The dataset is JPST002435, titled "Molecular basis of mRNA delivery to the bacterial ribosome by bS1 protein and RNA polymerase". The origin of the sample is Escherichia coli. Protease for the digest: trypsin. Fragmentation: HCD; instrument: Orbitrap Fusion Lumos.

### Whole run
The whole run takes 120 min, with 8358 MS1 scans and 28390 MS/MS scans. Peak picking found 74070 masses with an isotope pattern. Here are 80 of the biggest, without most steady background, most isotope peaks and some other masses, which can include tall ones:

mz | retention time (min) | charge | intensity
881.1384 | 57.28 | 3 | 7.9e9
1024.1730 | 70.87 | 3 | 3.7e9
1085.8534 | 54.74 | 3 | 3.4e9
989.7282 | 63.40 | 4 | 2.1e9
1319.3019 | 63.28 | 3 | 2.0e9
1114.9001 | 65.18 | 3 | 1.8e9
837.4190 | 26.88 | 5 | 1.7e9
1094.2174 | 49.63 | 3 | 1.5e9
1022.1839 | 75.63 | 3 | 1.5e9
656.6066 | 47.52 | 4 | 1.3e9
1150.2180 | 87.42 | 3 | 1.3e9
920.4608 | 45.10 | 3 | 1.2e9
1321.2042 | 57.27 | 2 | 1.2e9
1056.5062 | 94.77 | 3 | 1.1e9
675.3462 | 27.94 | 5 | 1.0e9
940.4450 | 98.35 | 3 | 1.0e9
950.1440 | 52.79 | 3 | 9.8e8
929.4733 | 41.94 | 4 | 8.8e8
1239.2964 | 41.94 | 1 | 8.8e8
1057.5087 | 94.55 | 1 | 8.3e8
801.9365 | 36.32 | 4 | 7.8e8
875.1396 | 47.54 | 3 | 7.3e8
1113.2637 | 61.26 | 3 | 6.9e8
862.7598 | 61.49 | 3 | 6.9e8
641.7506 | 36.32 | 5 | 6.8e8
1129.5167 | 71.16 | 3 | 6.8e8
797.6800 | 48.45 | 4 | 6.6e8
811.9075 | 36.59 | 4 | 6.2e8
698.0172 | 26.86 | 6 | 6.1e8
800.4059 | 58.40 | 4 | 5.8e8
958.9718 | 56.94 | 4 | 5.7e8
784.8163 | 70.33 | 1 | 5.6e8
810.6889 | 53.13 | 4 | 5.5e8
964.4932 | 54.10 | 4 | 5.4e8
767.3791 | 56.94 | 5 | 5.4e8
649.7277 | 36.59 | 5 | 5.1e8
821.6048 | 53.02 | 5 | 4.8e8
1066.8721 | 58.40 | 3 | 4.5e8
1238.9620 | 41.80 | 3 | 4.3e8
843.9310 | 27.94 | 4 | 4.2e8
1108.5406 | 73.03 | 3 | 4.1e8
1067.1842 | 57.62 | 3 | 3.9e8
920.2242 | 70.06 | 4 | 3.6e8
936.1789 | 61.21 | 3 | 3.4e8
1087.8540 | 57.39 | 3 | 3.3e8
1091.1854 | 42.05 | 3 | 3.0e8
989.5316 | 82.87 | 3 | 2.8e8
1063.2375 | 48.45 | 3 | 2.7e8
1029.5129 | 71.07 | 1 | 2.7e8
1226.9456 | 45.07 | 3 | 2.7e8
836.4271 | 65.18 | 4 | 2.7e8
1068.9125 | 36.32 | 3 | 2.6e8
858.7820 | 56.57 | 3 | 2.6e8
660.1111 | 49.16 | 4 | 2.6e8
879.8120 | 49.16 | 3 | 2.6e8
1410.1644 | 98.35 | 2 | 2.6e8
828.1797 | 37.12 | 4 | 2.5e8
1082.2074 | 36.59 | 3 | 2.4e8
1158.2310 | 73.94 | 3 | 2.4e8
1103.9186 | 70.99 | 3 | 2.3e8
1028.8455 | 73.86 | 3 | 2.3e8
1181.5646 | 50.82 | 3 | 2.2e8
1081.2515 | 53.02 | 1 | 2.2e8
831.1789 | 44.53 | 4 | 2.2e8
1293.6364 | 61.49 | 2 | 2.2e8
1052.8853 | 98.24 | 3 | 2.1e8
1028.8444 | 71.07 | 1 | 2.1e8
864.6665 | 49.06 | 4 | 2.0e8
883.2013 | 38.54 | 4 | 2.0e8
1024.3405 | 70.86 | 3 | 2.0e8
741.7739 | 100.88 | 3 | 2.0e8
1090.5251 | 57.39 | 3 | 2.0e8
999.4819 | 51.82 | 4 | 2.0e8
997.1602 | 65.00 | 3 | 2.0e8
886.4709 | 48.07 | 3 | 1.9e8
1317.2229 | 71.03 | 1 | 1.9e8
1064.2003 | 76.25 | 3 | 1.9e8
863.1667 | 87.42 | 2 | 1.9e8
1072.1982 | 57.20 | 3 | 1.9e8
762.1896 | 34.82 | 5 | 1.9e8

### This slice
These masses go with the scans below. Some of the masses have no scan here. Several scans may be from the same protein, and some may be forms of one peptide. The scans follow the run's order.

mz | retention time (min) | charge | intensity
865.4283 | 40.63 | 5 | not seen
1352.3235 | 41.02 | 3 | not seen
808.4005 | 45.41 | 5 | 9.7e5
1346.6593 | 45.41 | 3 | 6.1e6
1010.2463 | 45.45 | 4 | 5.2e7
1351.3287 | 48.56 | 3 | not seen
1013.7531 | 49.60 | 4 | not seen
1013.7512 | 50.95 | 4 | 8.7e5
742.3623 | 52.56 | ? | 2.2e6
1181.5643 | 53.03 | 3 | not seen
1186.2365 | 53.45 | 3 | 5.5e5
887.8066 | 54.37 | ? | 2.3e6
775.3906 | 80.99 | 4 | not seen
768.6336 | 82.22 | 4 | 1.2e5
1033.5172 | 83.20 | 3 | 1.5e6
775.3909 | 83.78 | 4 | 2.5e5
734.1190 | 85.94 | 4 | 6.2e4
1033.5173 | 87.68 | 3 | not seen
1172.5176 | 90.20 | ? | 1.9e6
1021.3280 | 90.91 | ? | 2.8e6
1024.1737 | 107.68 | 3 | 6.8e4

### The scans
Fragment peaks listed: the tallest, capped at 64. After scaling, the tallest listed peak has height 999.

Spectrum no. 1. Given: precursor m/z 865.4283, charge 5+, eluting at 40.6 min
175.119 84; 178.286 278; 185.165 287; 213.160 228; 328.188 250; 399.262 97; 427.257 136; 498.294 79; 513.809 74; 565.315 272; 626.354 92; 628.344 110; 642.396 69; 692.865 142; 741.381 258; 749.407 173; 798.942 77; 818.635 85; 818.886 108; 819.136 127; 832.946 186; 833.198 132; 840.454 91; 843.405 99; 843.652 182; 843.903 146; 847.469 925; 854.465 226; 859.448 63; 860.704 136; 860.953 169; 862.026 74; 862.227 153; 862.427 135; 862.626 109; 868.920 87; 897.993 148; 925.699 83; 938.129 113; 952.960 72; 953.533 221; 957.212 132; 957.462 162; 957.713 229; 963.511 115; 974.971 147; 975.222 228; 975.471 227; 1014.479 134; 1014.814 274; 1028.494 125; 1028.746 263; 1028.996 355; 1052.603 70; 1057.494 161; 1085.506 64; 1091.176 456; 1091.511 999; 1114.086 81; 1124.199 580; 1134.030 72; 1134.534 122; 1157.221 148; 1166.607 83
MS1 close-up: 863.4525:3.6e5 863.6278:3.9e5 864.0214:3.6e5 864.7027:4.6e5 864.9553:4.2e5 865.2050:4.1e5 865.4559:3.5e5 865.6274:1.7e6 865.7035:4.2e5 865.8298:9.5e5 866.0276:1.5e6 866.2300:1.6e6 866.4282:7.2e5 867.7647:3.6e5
Matched peaks: y1 (175.12) | a2 (185.17) | b2 (213.16) | b3 (328.19) | a4 (399.26) | b4 (427.26) | b5 (498.29) | y8++ (513.81) | y15+++ (565.32) | b6 (626.35) | y11++ (628.34) | y12++ (692.87) | b7 (741.38) | y13++ (749.41) | y14++ (798.94) | y15++ (847.47) | b8 (854.47) | p-NH3^5 (862.03) | p-NH3^5 M+1 (862.23) | p-NH3^5 M+2 (862.43) | p-NH3^5 M+3 (862.63) | y16++ (897.99) | b9 (953.53) | y17++ (963.51) | y27+++ (1014.48) | y27+++ M+1 (1014.81) | b10 (1052.60) | y28+++ (1057.49) | y29+++ (1091.18) | y29+++ M+1 (1091.51) | y20++ (1114.09) | y30+++ (1124.20) | b21++ (1134.03) | b21++ M+1 (1134.53) | y31+++ (1157.22)
Proposed sequence: LVDVAQDLVVTEDDC(+57.02)GTHEGIMMTPVIEGGDVKE(+14.02)PLRDR, probability 40% / LVDVAQDLVVTEDDC(+57.02)GTHEGIMMTPVIEGGDVKEPLR(+14.02)DR, probability 20% / LVDVAQDLVVTEDDC(+57.02)GTHEGIMMTPVIEGGDVKEPLRD(+14.02)R, probability 20% / LVDVAQDLVVTEDDC(+57.02)GTHEGIMMTPVIEGGDVK(+14.02)EPLRDR, probability 5%

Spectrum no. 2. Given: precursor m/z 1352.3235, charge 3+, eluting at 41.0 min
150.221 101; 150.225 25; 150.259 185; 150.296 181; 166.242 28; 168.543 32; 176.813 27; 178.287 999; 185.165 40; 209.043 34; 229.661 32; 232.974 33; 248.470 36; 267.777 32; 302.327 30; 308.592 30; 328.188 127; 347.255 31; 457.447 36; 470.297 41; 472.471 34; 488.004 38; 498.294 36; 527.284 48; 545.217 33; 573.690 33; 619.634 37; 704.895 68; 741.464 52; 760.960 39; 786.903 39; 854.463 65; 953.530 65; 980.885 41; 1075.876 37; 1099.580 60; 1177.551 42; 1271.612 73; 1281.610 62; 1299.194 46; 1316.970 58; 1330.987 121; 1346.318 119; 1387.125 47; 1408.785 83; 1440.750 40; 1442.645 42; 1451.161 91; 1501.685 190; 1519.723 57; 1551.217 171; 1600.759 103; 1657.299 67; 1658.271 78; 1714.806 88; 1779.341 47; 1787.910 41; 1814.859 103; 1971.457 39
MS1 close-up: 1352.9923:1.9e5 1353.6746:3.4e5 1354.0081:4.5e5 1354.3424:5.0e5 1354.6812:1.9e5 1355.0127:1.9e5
Matched peaks: a2 (185.17) | b3 (328.19) | a5 (470.30) | b5 (498.29) | y13++ (704.90) | y6 (741.46) | b8 (854.46) | b9 (953.53) | y10 (1099.58) | y23++ (1271.61) | p-NH3+++ (1346.32) | y13 (1408.79) | y26-NH3++ (1442.65) | y26++ (1451.16) | y27++ (1501.69) | y28++ (1551.22) | y29++ (1600.76) | y30++ (1657.30) | y31++ (1714.81) | y16 (1787.91)
Proposed sequence: LVDVAQDLVVTEDDC(+57.02)GTHEGIM(+15.99)MTPVIEGGDVKEPLR at M+1, probability 90%

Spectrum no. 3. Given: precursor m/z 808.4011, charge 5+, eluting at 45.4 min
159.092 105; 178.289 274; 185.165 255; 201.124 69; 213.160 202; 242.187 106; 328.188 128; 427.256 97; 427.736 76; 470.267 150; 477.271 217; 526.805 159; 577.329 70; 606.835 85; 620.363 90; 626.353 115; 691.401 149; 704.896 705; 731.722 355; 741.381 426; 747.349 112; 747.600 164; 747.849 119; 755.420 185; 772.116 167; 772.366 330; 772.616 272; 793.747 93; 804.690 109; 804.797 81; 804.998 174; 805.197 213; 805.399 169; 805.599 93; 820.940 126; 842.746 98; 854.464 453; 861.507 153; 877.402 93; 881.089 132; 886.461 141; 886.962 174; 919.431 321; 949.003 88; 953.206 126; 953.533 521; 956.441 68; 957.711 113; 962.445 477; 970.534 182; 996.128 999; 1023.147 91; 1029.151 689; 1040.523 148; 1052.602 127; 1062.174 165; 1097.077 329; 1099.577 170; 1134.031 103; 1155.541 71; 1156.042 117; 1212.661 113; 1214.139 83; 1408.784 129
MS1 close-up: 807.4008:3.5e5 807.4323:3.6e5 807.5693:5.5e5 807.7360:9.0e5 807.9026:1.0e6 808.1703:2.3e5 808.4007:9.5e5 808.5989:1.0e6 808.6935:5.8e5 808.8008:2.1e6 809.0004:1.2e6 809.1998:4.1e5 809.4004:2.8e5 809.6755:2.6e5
Matched peaks: a2 (185.17) | internal VT (201.12) | b2 (213.16) | b3 (328.19) | b4 (427.26) | y13+++ (470.27) | y11++ (606.84) | b6 (626.35) | y13++ (704.90) | b7 (741.38) | y14++ (755.42) | p-H2O^5 (804.80) | p-NH3^5 (805.00) | p-NH3^5 M+1 (805.20) | p-NH3^5 M+2 (805.40) | p-NH3^5 M+3 (805.60) | y15++ (820.94) | y23+++ (842.75) | b8 (854.46) | y24+++ (881.09) | y16++ (886.46) | y16++ M+1 (886.96) | y25+++ (919.43) | b9 (953.53) | y26+++ (962.45) | y9 (970.53) | y27+++ (996.13) | y28+++ (1029.15) | b10 (1052.60) | y29+++ (1062.17) | y10 (1099.58) | b21++ (1134.03) | y11 (1212.66) | y13 (1408.78)
Proposed sequence: LVDVAQDLVVTEDDC(+57.02)GTHEGIMMTPVIEGGDVKEPLR, probability 99%

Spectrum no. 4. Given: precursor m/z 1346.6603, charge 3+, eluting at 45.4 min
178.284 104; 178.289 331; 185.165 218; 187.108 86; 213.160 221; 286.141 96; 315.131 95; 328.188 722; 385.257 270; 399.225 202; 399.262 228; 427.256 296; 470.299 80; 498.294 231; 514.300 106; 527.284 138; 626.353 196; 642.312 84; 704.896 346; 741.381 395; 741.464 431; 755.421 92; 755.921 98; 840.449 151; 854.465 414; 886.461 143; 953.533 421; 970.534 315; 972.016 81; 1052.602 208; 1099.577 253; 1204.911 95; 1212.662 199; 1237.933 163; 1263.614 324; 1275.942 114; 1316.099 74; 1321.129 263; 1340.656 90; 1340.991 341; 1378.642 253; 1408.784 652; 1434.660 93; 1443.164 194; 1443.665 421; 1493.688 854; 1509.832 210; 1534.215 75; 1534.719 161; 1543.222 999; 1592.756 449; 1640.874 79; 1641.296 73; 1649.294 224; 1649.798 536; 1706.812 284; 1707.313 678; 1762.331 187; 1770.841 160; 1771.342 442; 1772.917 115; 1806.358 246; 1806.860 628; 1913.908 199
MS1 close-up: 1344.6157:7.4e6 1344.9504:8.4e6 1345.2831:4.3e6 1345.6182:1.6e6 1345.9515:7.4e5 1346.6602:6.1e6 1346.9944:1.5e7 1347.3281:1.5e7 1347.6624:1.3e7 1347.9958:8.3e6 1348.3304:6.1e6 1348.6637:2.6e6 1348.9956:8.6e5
Same neutral mass as scan 3, in a different charge state and at about the same time. The peaks in common include that scan's b10, y9, y10, y11, y13, y13++, y14++ and y16++.
Matched peaks: a2 (185.17) | b2 (213.16) | internal DVA (286.14) | internal AQD (315.13) | b3 (328.19) | y3 (385.26) | internal VIEG (399.23) | a4 (399.26) | b4 (427.26) | a5 (470.30) | b5 (498.29) | y4 (514.30) | b6 (626.35) | y13++ (704.90) | b7 (741.38) | y6 (741.46) | y14++ (755.42) | y14++ M+1 (755.92) | b8 (854.47) | y16++ (886.46) | b9 (953.53) | y9 (970.53) | b10 (1052.60) | y10 (1099.58) | y11 (1212.66) | y23++ (1263.61) | y35+++ (1275.94) | y24++ (1321.13) | p-H2O+++ (1340.66) | p-NH3+++ (1340.99) | y25++ (1378.64) | y13 (1408.78) | y26-NH3++ (1434.66) | y26++ (1443.16) | y26++ M+1 (1443.67) | y27++ (1493.69) | y14 (1509.83) | y28-H2O++ (1534.22) | b28++ (1534.72) | y28++ (1543.22) | y29++ (1592.76) | y15 (1640.87) | y30++ (1649.29) | y30++ M+1 (1649.80) | y31++ (1706.81) | y31++ M+1 (1707.31) | y32-NH3++ (1762.33) | y32++ (1770.84) | y32++ M+1 (1771.34) | y33++ (1806.36) | y33++ M+1 (1806.86)
Proposed sequence: LVDVAQDLVVTEDDC(+57.02)GTHEGIMMTPVIEGGDVKEPLR, probability 99%

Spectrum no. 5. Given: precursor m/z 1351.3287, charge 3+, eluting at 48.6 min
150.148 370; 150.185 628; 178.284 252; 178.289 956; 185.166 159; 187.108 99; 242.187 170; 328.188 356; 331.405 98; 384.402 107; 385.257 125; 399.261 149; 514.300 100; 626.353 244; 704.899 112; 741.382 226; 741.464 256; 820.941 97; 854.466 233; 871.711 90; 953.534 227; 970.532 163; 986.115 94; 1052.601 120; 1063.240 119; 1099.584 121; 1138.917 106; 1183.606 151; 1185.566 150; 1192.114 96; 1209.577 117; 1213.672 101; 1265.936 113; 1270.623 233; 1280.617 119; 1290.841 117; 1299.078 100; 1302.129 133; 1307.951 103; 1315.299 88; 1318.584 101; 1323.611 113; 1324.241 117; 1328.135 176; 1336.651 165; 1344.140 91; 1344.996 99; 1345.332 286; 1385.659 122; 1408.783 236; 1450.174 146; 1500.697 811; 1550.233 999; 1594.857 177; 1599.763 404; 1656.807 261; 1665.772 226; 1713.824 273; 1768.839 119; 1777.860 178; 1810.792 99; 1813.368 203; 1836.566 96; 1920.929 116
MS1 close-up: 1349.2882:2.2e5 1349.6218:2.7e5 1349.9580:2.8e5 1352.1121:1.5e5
Compared with scan 3, this peptide measures about 14.00 Da heavier. The peaks in common include that scan's b8, b9, b10, y9, y10, y13, y13++ and y15++.
Matched peaks: a2 (185.17) | b3 (328.19) | y3 (385.26) | y4 (514.30) | b6 (626.35) | y13++ (704.90) | b7 (741.38) | y6 (741.46) | y15++ (820.94) | b8 (854.47) | b9 (953.53) | y9 (970.53) | b10 (1052.60) | y10 (1099.58) | y22++ (1183.61) | y23++ (1270.62) | y35+++ (1280.62) | y24++ (1328.14) | p-H2O+++ (1345.33) | y25++ (1385.66) | y13 (1408.78) | y26++ (1450.17) | y27++ (1500.70) | y28++ (1550.23) | y29++ (1599.76) | y31++ (1713.82) | y32-H2O++ (1768.84) | y32++ (1777.86) | y33++ (1813.37)
Proposed sequence: LVDVAQDLVVTEDDC(+71.04)GTHEGIMMTPVIEGGDVKEPLR, probability 85%

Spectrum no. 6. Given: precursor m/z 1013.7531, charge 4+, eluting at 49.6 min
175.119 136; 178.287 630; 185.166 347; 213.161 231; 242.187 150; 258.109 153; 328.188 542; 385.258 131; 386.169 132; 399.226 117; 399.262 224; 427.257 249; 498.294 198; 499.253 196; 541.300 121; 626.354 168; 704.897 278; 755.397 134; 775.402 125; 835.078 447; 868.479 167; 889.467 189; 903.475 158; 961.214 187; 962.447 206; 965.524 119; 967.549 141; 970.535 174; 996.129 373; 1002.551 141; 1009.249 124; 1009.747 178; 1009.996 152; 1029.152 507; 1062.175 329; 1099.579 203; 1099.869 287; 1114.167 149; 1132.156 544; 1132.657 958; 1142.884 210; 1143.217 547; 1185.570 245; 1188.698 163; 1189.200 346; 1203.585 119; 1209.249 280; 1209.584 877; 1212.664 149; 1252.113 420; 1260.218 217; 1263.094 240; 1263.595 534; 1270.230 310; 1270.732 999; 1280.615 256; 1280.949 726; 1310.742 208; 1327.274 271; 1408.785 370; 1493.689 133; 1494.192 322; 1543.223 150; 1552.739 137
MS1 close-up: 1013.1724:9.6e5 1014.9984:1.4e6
Matched peaks: none
Proposed sequence: unidentified

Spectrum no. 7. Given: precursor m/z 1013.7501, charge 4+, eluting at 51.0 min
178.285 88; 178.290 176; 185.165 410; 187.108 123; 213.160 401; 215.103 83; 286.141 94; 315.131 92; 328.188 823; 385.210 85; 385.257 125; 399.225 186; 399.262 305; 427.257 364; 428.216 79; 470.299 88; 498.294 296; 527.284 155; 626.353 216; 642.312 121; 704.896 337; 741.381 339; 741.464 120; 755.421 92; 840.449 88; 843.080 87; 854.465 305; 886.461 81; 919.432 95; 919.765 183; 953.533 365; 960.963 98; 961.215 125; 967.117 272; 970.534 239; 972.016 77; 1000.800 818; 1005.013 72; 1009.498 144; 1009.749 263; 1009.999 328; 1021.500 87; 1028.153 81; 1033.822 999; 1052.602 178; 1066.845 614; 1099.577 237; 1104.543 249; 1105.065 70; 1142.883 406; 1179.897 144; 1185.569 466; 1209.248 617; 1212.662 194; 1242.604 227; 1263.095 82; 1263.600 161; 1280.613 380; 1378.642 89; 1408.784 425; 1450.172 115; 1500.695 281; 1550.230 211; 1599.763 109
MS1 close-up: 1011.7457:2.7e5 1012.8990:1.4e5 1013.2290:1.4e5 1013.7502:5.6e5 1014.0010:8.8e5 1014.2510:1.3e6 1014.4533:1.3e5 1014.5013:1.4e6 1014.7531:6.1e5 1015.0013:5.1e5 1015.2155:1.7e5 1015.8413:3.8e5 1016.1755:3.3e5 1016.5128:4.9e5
Relative to scan 3, this peptide measures about 14.00 Da heavier. Shared peaks include scan 3's y9, y10, y11, y13, y13++, y14++, y16++ and y25+++. Shifted by that mass, divided by the ion's charge: that scan's y26+++ to 967.12, y27+++ to 1000.80, y28+++ to 1033.82, y29+++ to 1066.85.
Matched peaks: a2 (185.17) | internal VD-CO (187.11) | b2 (213.16) | internal VD (215.10) | internal DVA (286.14) | internal AQD (315.13) | b3 (328.19) | internal VDVA (385.21) | y3 (385.26) | internal VIEG (399.23) | a4 (399.26) | b4 (427.26) | internal AQDL (428.22) | a5 (470.30) | b5 (498.29) | b6 (626.35) | y13++ (704.90) | b7 (741.38) | y6 (741.46) | y14++ (755.42) | b8 (854.47) | y16++ (886.46) | y25+++ (919.43) | y25+++ M+1 (919.77) | b9 (953.53) | y26+++ (967.12) | y9 (970.53) | y27+++ (1000.80) | p-NH3++++ (1009.50) | p-NH3++++ M+1 (1009.75) | p-NH3++++ M+2 (1010.00) | y28+++ (1033.82) | b10 (1052.60) | y29+++ (1066.85) | y10 (1099.58) | y31+++ (1142.88) | y32+++ (1185.57) | y33+++ (1209.25) | y11 (1212.66) | y35+++ (1280.61) | y25++ (1378.64) | y13 (1408.78) | y26++ (1450.17) | y27++ (1500.70) | y28++ (1550.23) | y29++ (1599.76)
Proposed sequence: LVDVAQDLVVTE(+14.02)DDC(+57.02)GTHEGIMMTPVIEGGDVKEPLR, probability 65% / LVDVAQDLVVTED(+14.02)DC(+57.02)GTHEGIMMTPVIEGGDVKEPLR, probability 10% / LVDVAQDLVVTEDD(+14.02)C(+57.02)GTHEGIMMTPVIEGGDVKEPLR, probability 10% / LVDVAQDLVVTEDDC(+57.02)GTHE(+14.02)GIMMTPVIEGGDVKEPLR, probability 5%

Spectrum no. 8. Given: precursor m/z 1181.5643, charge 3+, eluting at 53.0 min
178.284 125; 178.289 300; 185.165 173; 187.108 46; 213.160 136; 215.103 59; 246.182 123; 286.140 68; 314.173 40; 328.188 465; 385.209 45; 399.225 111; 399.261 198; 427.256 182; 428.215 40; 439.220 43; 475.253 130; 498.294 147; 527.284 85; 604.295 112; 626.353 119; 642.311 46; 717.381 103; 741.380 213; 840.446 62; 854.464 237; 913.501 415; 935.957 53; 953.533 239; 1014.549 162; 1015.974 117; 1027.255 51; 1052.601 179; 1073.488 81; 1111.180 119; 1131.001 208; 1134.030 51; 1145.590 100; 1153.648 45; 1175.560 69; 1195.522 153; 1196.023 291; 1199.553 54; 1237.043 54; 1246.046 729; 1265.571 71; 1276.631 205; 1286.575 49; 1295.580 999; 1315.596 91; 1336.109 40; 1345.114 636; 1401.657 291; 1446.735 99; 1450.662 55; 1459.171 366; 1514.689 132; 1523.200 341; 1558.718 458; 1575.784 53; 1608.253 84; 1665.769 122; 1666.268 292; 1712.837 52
Relative to scan 4, the neutral mass is about 495.29 Da lighter. Shared peaks include scan 4's b3, b4, b5, b6, b7, b8, b9 and b10. Shifted by that mass: scan 4's y6 to 246.18 (y2 here), y9 to 475.25 (y5 here), y10 to 604.30 (y6 here), y11 to 717.38 (y7 here), y13 to 913.50 (y9 here).
Matched peaks: a2 (185.17) | internal VD-CO (187.11) | b2 (213.16) | internal VD (215.10) | y2 (246.18) | internal DVA (286.14) | internal VDV (314.17) | b3 (328.19) | internal VDVA (385.21) | internal VIEG (399.23) | a4 (399.26) | b4 (427.26) | internal AQDL (428.22) | y5 (475.25) | b5 (498.29) | y6 (604.30) | b6 (626.35) | y7 (717.38) | b7 (741.38) | b8 (854.46) | y9 (913.50) | y18++ (935.96) | b9 (953.53) | y10 (1014.55) | y19++ (1015.97) | b10 (1052.60) | y20++ (1073.49) | y21++ (1131.00) | b21++ (1134.03) | y11 (1145.59) | b11 (1153.65) | p-H2O+++ (1175.56) | y22++ (1195.52) | y22++ M+1 (1196.02) | b22++ (1199.55) | y23-H2O++ (1237.04) | y23++ (1246.05) | y12 (1276.63) | y24-H2O++ (1286.58) | y24++ (1295.58) | b24++ (1315.60) | y25-H2O++ (1336.11) | y25++ (1345.11) | y26++ (1401.66) | y14 (1446.74) | y27-NH3++ (1450.66) | y27++ (1459.17) | y28-NH3++ (1514.69) | y28++ (1523.20) | y29++ (1558.72) | y15 (1575.78) | y30++ (1608.25) | y31++ (1665.77) | y31++ M+1 (1666.27) | y16 (1712.84)
Proposed sequence: LVDVAQDLVVTEDDC(+57.02)GTHEGIMMTPVIEGGDVK, probability 99%

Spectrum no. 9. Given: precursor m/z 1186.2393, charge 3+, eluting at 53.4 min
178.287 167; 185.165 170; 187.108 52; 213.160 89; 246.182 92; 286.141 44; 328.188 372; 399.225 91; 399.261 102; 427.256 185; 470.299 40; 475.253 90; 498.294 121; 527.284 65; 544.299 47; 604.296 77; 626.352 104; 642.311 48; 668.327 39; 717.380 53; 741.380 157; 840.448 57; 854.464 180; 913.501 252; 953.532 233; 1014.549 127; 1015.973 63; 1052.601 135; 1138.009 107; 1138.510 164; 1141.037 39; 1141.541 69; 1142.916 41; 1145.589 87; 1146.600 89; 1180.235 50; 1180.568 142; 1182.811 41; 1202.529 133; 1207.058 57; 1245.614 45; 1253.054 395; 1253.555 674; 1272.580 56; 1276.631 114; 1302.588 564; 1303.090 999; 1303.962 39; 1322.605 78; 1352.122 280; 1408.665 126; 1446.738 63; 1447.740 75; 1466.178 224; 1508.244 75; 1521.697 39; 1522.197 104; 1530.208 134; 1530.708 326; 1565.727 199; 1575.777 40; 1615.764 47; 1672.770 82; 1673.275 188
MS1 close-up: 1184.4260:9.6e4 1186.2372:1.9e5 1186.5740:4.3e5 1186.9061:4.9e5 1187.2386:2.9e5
Matched peaks: none
Proposed sequence: not identified

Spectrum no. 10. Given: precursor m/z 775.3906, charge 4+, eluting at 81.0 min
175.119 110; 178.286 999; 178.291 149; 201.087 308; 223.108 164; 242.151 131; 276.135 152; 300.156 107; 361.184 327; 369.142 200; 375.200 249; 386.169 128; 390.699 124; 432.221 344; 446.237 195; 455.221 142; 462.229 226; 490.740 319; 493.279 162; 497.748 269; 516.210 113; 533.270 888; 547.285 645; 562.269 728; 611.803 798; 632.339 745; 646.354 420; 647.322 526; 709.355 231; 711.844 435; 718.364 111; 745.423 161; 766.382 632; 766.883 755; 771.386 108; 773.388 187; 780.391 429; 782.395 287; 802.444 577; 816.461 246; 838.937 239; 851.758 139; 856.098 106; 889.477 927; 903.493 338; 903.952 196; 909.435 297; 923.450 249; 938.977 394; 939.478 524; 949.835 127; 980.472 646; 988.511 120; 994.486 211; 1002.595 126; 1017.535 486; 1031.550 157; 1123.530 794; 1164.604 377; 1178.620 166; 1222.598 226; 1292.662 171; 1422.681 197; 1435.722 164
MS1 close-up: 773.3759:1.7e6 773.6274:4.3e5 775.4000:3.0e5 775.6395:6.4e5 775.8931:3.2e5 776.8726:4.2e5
Matched peaks: y1 (175.12) | internal EA (201.09) | internal IQ (242.15) | internal QF (276.14) | internal VAE (300.16) | y3 (361.18) | b7++ (390.70) | y4 (432.22) | b8++ (455.22) | b9++ (490.74) | b4 (493.28) | y5 (533.27) | b10++ (562.27) | b11++ (611.80) | y6 (632.34) | b12++ (647.32) | b6 (709.36) | b13++ (711.84) | y13++ (718.36) | y7 (745.42) | y14-H2O++ (773.39) | b7 (780.39) | y14++ (782.40) | y8 (802.44) | y15++ (838.94) | y9 (889.48) | b16++ (903.95) | b8 (909.44) | y17++ (938.98) | y17++ M+1 (939.48) | b9 (980.47) | y18++ (988.51) | y10 (1017.54) | b10 (1123.53) | y11 (1164.60) | b11 (1222.60) | y12 (1292.66) | b13 (1422.68) | y13 (1435.72)
Proposed sequence: HEIISEAEAE(+14.02)VAEIQE(+14.02)QFQSGLVTAGER, probability 50% / HEIISEAE(+14.02)AEVAEIQE(+14.02)QFQSGLVTAGER, probability 40%

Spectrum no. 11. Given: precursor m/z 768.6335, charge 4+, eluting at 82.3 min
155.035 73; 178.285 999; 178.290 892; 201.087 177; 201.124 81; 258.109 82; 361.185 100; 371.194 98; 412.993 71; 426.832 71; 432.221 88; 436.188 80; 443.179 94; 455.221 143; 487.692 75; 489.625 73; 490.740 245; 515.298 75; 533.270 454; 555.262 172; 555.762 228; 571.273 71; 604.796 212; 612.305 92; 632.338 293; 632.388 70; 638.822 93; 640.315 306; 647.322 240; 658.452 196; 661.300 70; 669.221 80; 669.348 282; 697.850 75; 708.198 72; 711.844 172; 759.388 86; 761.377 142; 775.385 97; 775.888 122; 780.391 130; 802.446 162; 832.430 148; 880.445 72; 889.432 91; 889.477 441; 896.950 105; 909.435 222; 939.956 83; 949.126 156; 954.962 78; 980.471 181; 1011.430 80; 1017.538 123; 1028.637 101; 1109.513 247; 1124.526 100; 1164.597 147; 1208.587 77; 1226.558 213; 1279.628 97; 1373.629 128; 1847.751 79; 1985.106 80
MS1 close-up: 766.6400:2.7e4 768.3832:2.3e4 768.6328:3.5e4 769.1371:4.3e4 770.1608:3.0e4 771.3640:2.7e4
Matched peaks: internal AGE (258.11) | y3 (361.19) | internal EIQ (371.19) | y4 (432.22) | b8++ (455.22) | b9++ (490.74) | y5 (533.27) | b10++ (555.26) | b10++ M+1 (555.76) | b11++ (604.80) | y6 (632.34) | b12++ (640.32) | b14++ (761.38) | y14++ (775.39) | y14++ M+1 (775.89) | b7 (780.39) | y8 (802.45) | y9 (889.48) | b8 (909.44) | b9 (980.47) | y10 (1017.54) | b10 (1109.51) | y11 (1164.60) | b11 (1208.59) | b12 (1279.63)
Proposed sequence: HEIISEAEAEVAEIQEQFQSGLVTAGER at M+1, probability 90%

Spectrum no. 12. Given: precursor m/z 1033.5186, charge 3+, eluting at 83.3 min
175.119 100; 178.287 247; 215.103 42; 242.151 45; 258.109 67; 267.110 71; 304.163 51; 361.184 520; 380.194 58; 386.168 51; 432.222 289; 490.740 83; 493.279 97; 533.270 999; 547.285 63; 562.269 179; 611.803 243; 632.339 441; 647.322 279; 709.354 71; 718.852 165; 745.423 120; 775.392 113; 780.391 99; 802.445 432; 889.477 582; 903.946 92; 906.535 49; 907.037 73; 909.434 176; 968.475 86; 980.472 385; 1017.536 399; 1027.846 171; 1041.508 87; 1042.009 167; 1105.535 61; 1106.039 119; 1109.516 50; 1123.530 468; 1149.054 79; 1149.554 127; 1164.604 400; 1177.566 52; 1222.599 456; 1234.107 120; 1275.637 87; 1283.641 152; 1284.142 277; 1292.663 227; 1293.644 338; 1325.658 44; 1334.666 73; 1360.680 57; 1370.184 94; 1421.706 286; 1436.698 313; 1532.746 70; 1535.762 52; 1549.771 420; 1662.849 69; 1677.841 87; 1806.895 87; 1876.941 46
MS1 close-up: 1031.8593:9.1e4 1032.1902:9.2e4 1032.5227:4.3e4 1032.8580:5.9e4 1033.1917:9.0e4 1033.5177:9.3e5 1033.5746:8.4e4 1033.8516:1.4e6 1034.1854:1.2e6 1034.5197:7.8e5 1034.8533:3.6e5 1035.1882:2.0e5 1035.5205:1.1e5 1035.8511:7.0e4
Matched peaks: y1 (175.12) | internal AE(+14.02) (215.10) | internal IQ (242.15) | internal QE (258.11) | b2 (267.11) | y2 (304.16) | y3 (361.18) | b3 (380.19) | internal QEQ (386.17) | y4 (432.22) | b9++ (490.74) | b4 (493.28) | y5 (533.27) | b10++ (562.27) | b11++ (611.80) | y6 (632.34) | b12++ (647.32) | b6 (709.35) | b13++ (718.85) | y7 (745.42) | b14++ (775.39) | b7 (780.39) | y8 (802.45) | y9 (889.48) | b16++ (903.95) | b8 (909.43) | b9 (980.47) | y10 (1017.54) | p-NH3+++ (1027.85) | b18++ (1041.51) | b18++ M+1 (1042.01) | b19++ (1105.54) | b19++ M+1 (1106.04) | b10 (1123.53) | b20++ (1149.05) | b20++ M+1 (1149.55) | y11 (1164.60) | b21++ (1177.57) | b11 (1222.60) | b22++ (1234.11) | b12-H2O (1275.64) | b23++ (1283.64) | b23++ M+1 (1284.14) | y12 (1292.66) | b12 (1293.64) | b24-NH3++ (1325.66) | b25-H2O++ (1360.68) | y13 (1421.71) | b13 (1436.70) | y14-NH3 (1532.75) | b14 (1549.77) | y15 (1662.85) | b15 (1677.84) | b16 (1806.90) | y17 (1876.94)
Proposed sequence: HEIISEAEAE(+14.02)VAE(+14.02)IQEQFQSGLVTAGER, probability 90%

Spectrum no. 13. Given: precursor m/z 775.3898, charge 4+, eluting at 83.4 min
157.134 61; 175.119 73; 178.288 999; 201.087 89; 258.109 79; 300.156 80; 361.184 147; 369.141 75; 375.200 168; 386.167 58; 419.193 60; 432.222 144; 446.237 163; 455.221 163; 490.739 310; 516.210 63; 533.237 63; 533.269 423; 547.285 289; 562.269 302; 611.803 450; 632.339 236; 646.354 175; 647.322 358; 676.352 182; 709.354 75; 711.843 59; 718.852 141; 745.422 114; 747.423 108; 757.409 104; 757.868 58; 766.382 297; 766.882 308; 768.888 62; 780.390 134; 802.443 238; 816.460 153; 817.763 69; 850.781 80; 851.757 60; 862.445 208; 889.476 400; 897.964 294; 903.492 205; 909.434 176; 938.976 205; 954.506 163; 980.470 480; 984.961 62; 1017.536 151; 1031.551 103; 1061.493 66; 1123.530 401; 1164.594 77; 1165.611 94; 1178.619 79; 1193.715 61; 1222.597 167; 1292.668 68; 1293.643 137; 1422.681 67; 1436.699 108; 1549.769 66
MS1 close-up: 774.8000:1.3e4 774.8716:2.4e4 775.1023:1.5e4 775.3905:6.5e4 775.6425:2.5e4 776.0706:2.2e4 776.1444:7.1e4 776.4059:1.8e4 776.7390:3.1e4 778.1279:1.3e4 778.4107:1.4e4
The same neutral mass as scan 12, in a different charge state and at about the same time. Shared peaks include that scan's y5, y6, y7, y8, y9, y10, y11 and y12.
Matched peaks: y1 (175.12) | internal EA (201.09) | internal QE (258.11) | y3 (361.18) | internal QEQ (386.17) | y4 (432.22) | b8++ (455.22) | b9++ (490.74) | internal QEQF (533.24) | y5 (533.27) | b10++ (562.27) | b11++ (611.80) | y6 (632.34) | b12++ (647.32) | b6 (709.35) | b13++ (718.85) | y7 (745.42) | b14-H2O++ (766.38) | b14-H2O++ M+1 (766.88) | b7 (780.39) | y8 (802.44) | y9 (889.48) | b8 (909.43) | y17++ (938.98) | b9 (980.47) | y10 (1017.54) | b10 (1123.53) | y11 (1164.59) | b11 (1222.60) | y12 (1292.67) | b12 (1293.64) | b13 (1436.70) | b14 (1549.77)
Proposed sequence: HEIISEAEAE(+14.02)VAE(+14.02)IQEQFQSGLVTAGER, probability 70% / HEIISEAEAE(+14.02)VAEIQE(+14.02)QFQSGLVTAGER, probability 20%

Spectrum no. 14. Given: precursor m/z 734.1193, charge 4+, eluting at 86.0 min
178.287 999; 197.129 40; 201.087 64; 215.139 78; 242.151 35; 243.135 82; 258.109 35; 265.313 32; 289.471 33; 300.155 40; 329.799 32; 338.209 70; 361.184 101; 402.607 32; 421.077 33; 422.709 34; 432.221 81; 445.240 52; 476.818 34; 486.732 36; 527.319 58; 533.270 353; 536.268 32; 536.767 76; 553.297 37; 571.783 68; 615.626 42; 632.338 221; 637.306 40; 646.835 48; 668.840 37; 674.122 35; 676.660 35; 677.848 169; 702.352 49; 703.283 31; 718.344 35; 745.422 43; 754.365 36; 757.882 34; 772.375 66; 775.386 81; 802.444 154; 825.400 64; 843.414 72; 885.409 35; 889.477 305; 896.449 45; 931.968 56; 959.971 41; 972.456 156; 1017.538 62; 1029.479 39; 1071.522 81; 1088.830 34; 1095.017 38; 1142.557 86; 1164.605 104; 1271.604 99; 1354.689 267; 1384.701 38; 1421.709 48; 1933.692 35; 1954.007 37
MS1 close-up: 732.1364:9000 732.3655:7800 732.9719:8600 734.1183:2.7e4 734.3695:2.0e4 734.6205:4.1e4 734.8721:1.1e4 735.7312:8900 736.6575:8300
Against scan 12, the neutral mass is about 165.09 Da lighter. Shared peaks include that scan's y5, y6, y7, y8, y9, y10, y11 and y13. Shifted by that mass: that scan's b13 to 1271.60 (b12 here), b14 to 1384.70 (b13 here).
Matched peaks: internal EA (201.09) | a2 (215.14) | internal IQ (242.15) | b2 (243.14) | internal QE (258.11) | internal AEV (300.16) | b3-H2O (338.21) | y3 (361.18) | y4 (432.22) | y9++ (445.24) | y5 (533.27) | y6 (632.34) | y12++ (646.84) | y13-H2O++ (702.35) | y7 (745.42) | b7-H2O (754.37) | b7 (772.38) | y14++ (775.39) | y8 (802.44) | b8-H2O (825.40) | b8 (843.41) | y9 (889.48) | y16++ (896.45) | y17++ (931.97) | b9 (972.46) | y10 (1017.54) | b10 (1071.52) | b11 (1142.56) | y11 (1164.61) | b12 (1271.60) | b13 (1384.70) | y13 (1421.71)
Proposed sequence: EIISEAEAEVAEIQEQFQSGLVTAGER, probability 99%

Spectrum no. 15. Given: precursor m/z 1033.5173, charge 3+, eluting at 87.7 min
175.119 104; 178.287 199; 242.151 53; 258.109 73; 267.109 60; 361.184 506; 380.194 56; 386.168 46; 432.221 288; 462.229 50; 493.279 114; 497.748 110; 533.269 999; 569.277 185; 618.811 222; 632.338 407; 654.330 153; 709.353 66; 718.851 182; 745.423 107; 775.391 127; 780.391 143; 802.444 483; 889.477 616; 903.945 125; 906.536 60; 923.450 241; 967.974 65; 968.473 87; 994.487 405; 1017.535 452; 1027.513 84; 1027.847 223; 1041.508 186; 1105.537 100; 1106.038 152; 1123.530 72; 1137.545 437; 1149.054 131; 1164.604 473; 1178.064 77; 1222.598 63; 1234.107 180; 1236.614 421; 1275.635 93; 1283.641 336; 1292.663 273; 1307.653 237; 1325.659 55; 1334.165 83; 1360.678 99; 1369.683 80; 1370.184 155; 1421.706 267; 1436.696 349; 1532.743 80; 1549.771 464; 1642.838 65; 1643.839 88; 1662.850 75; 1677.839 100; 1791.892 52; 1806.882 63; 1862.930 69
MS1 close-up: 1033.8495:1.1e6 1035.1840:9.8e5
Same precursor as scan 12, but 4 min later. A modification may sit on another residue here, which would move the fragments between the two sites. Shared peaks include scan 12's y7, y8, y9, y10, y11, y12, y13 and y15.
Matched peaks: y1 (175.12) | internal IQ (242.15) | internal QE (258.11) | b2 (267.11) | y3 (361.18) | b3 (380.19) | internal QEQ (386.17) | y4 (432.22) | b8++ (462.23) | b4 (493.28) | b9++ (497.75) | y5 (533.27) | b10++ (569.28) | b11++ (618.81) | y6 (632.34) | b12++ (654.33) | b6 (709.35) | b13++ (718.85) | y7 (745.42) | b14++ (775.39) | b7 (780.39) | y8 (802.44) | y9 (889.48) | b16++ (903.95) | b8 (923.45) | b17++ (967.97) | b17++ M+1 (968.47) | b9 (994.49) | y10 (1017.54) | p-H2O+++ (1027.51) | p-NH3+++ (1027.85) | b18++ (1041.51) | b19++ (1105.54) | b19++ M+1 (1106.04) | b10 (1137.55) | b20++ (1149.05) | y11 (1164.60) | b22++ (1234.11) | b11 (1236.61) | y12-NH3 (1275.64) | b23++ (1283.64) | y12 (1292.66) | b12 (1307.65) | b24-NH3++ (1325.66) | b24++ (1334.17) | b25-H2O++ (1360.68) | b25++ (1369.68) | b25++ M+1 (1370.18) | y13 (1421.71) | b13 (1436.70) | y14-NH3 (1532.74) | b14 (1549.77) | y15 (1662.85) | b15 (1677.84) | y16 (1791.89) | b16 (1806.88) | y17 (1862.93)
Proposed sequence: HEIISEAE(+14.02)AE(+14.02)VAEIQEQFQSGLVTAGER, probability 90%

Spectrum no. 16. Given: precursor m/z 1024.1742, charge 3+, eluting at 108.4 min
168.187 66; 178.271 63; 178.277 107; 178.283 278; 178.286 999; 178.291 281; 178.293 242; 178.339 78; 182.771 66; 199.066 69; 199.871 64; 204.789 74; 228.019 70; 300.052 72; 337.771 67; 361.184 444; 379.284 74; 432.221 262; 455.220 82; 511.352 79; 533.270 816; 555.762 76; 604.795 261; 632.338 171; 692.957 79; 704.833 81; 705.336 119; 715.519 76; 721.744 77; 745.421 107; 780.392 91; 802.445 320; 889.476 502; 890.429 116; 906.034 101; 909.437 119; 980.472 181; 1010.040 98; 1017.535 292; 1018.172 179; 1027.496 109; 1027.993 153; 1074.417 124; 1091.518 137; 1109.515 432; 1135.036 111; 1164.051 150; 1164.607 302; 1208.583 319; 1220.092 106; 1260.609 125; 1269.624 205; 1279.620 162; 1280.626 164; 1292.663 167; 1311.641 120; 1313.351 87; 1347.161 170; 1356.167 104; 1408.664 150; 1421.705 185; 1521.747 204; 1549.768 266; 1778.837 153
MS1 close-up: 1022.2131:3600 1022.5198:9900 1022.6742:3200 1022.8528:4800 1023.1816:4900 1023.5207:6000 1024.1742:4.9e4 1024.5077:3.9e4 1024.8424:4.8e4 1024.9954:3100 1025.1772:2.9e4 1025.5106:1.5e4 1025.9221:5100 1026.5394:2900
Against scan 15, the neutral mass is about 28.03 Da lighter. Shared peaks include scan 15's y6, y7, y8, y9, y10, y11, y12 and y13. Shifted by that mass, divided by the ion's charge: scan 15's b10 to 1109.52, b11 to 1208.58, b11++ to 604.80, b12 to 1279.62, b13 to 1408.66.
Matched peaks: y3 (361.18) | y4 (432.22) | b8++ (455.22) | y5 (533.27) | b11++ (604.80) | y6 (632.34) | b13++ (704.83) | b13++ M+1 (705.34) | y7 (745.42) | b7 (780.39) | y8 (802.45) | y9 (889.48) | b8 (909.44) | b9 (980.47) | y10 (1017.54) | p-H2O+++ (1018.17) | b18++ (1027.50) | b18++ M+1 (1027.99) | b19++ (1091.52) | b10 (1109.52) | b20++ (1135.04) | y11 (1164.61) | b11 (1208.58) | b22++ (1220.09) | b23-H2O++ (1260.61) | b23++ (1269.62) | b12 (1279.62) | y24-H2O++ (1280.63) | y12 (1292.66) | b24-NH3++ (1311.64) | b25-NH3++ (1347.16) | b13 (1408.66) | y13 (1421.71) | b14 (1521.75) | y14 (1549.77) | b16 (1778.84)
Proposed sequence: HEIISEAEAEVAEIQEQFQSGLVTAGER, probability 99%

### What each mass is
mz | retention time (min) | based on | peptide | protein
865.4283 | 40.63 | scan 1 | LVDVAQDLVVTEDDC(+57.02)GTHEGIMMTPVIEGGDVKE(+14.02)PLRDR (site uncertain) | rpoC
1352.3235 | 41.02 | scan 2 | LVDVAQDLVVTEDDC(+57.02)GTHEGIM(+15.99)MTPVIEGGDVKEPLR at M+1 | rpoC
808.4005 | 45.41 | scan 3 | LVDVAQDLVVTEDDC(+57.02)GTHEGIMMTPVIEGGDVKEPLR | rpoC
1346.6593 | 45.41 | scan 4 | LVDVAQDLVVTEDDC(+57.02)GTHEGIMMTPVIEGGDVKEPLR | rpoC
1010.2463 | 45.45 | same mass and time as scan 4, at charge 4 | LVDVAQDLVVTEDDC(+57.02)GTHEGIMMTPVIEGGDVKEPLR | rpoC
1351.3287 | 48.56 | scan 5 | LVDVAQDLVVTEDDC(+71.04)GTHEGIMMTPVIEGGDVKEPLR | rpoC
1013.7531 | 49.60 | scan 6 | unknown | -
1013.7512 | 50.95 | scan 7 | LVDVAQDLVVTE(+14.02)DDC(+57.02)GTHEGIMMTPVIEGGDVKEPLR (site uncertain) | rpoC
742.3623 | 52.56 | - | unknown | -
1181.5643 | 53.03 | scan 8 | LVDVAQDLVVTEDDC(+57.02)GTHEGIMMTPVIEGGDVK | rpoC
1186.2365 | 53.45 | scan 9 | unknown | -
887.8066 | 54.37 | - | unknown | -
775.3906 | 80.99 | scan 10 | HEIISEAEAE(+14.02)VAEIQE(+14.02)QFQSGLVTAGER (site uncertain) | rpoC
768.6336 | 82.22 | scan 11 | HEIISEAEAEVAEIQEQFQSGLVTAGER at M+1 | rpoC
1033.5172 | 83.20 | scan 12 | HEIISEAEAE(+14.02)VAE(+14.02)IQEQFQSGLVTAGER | rpoC
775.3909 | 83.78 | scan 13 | HEIISEAEAE(+14.02)VAE(+14.02)IQEQFQSGLVTAGER (site uncertain) | rpoC
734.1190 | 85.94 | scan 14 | EIISEAEAEVAEIQEQFQSGLVTAGER | rpoC
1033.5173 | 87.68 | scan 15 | HEIISEAE(+14.02)AE(+14.02)VAEIQEQFQSGLVTAGER | rpoC
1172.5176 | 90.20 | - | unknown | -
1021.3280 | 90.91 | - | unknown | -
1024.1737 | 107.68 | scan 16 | HEIISEAEAEVAEIQEQFQSGLVTAGER | rpoC

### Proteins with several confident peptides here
- Scans 1, 2, 3, 4, 5, 7, 8, 10, 11, 12, 13, 14, 15 and 16: 5 peptides of DNA-directed RNA polymerase subunit beta' (rpoC, P0A8T8). These scans cover residues 651-678 and 800-838 of its 1407 residues.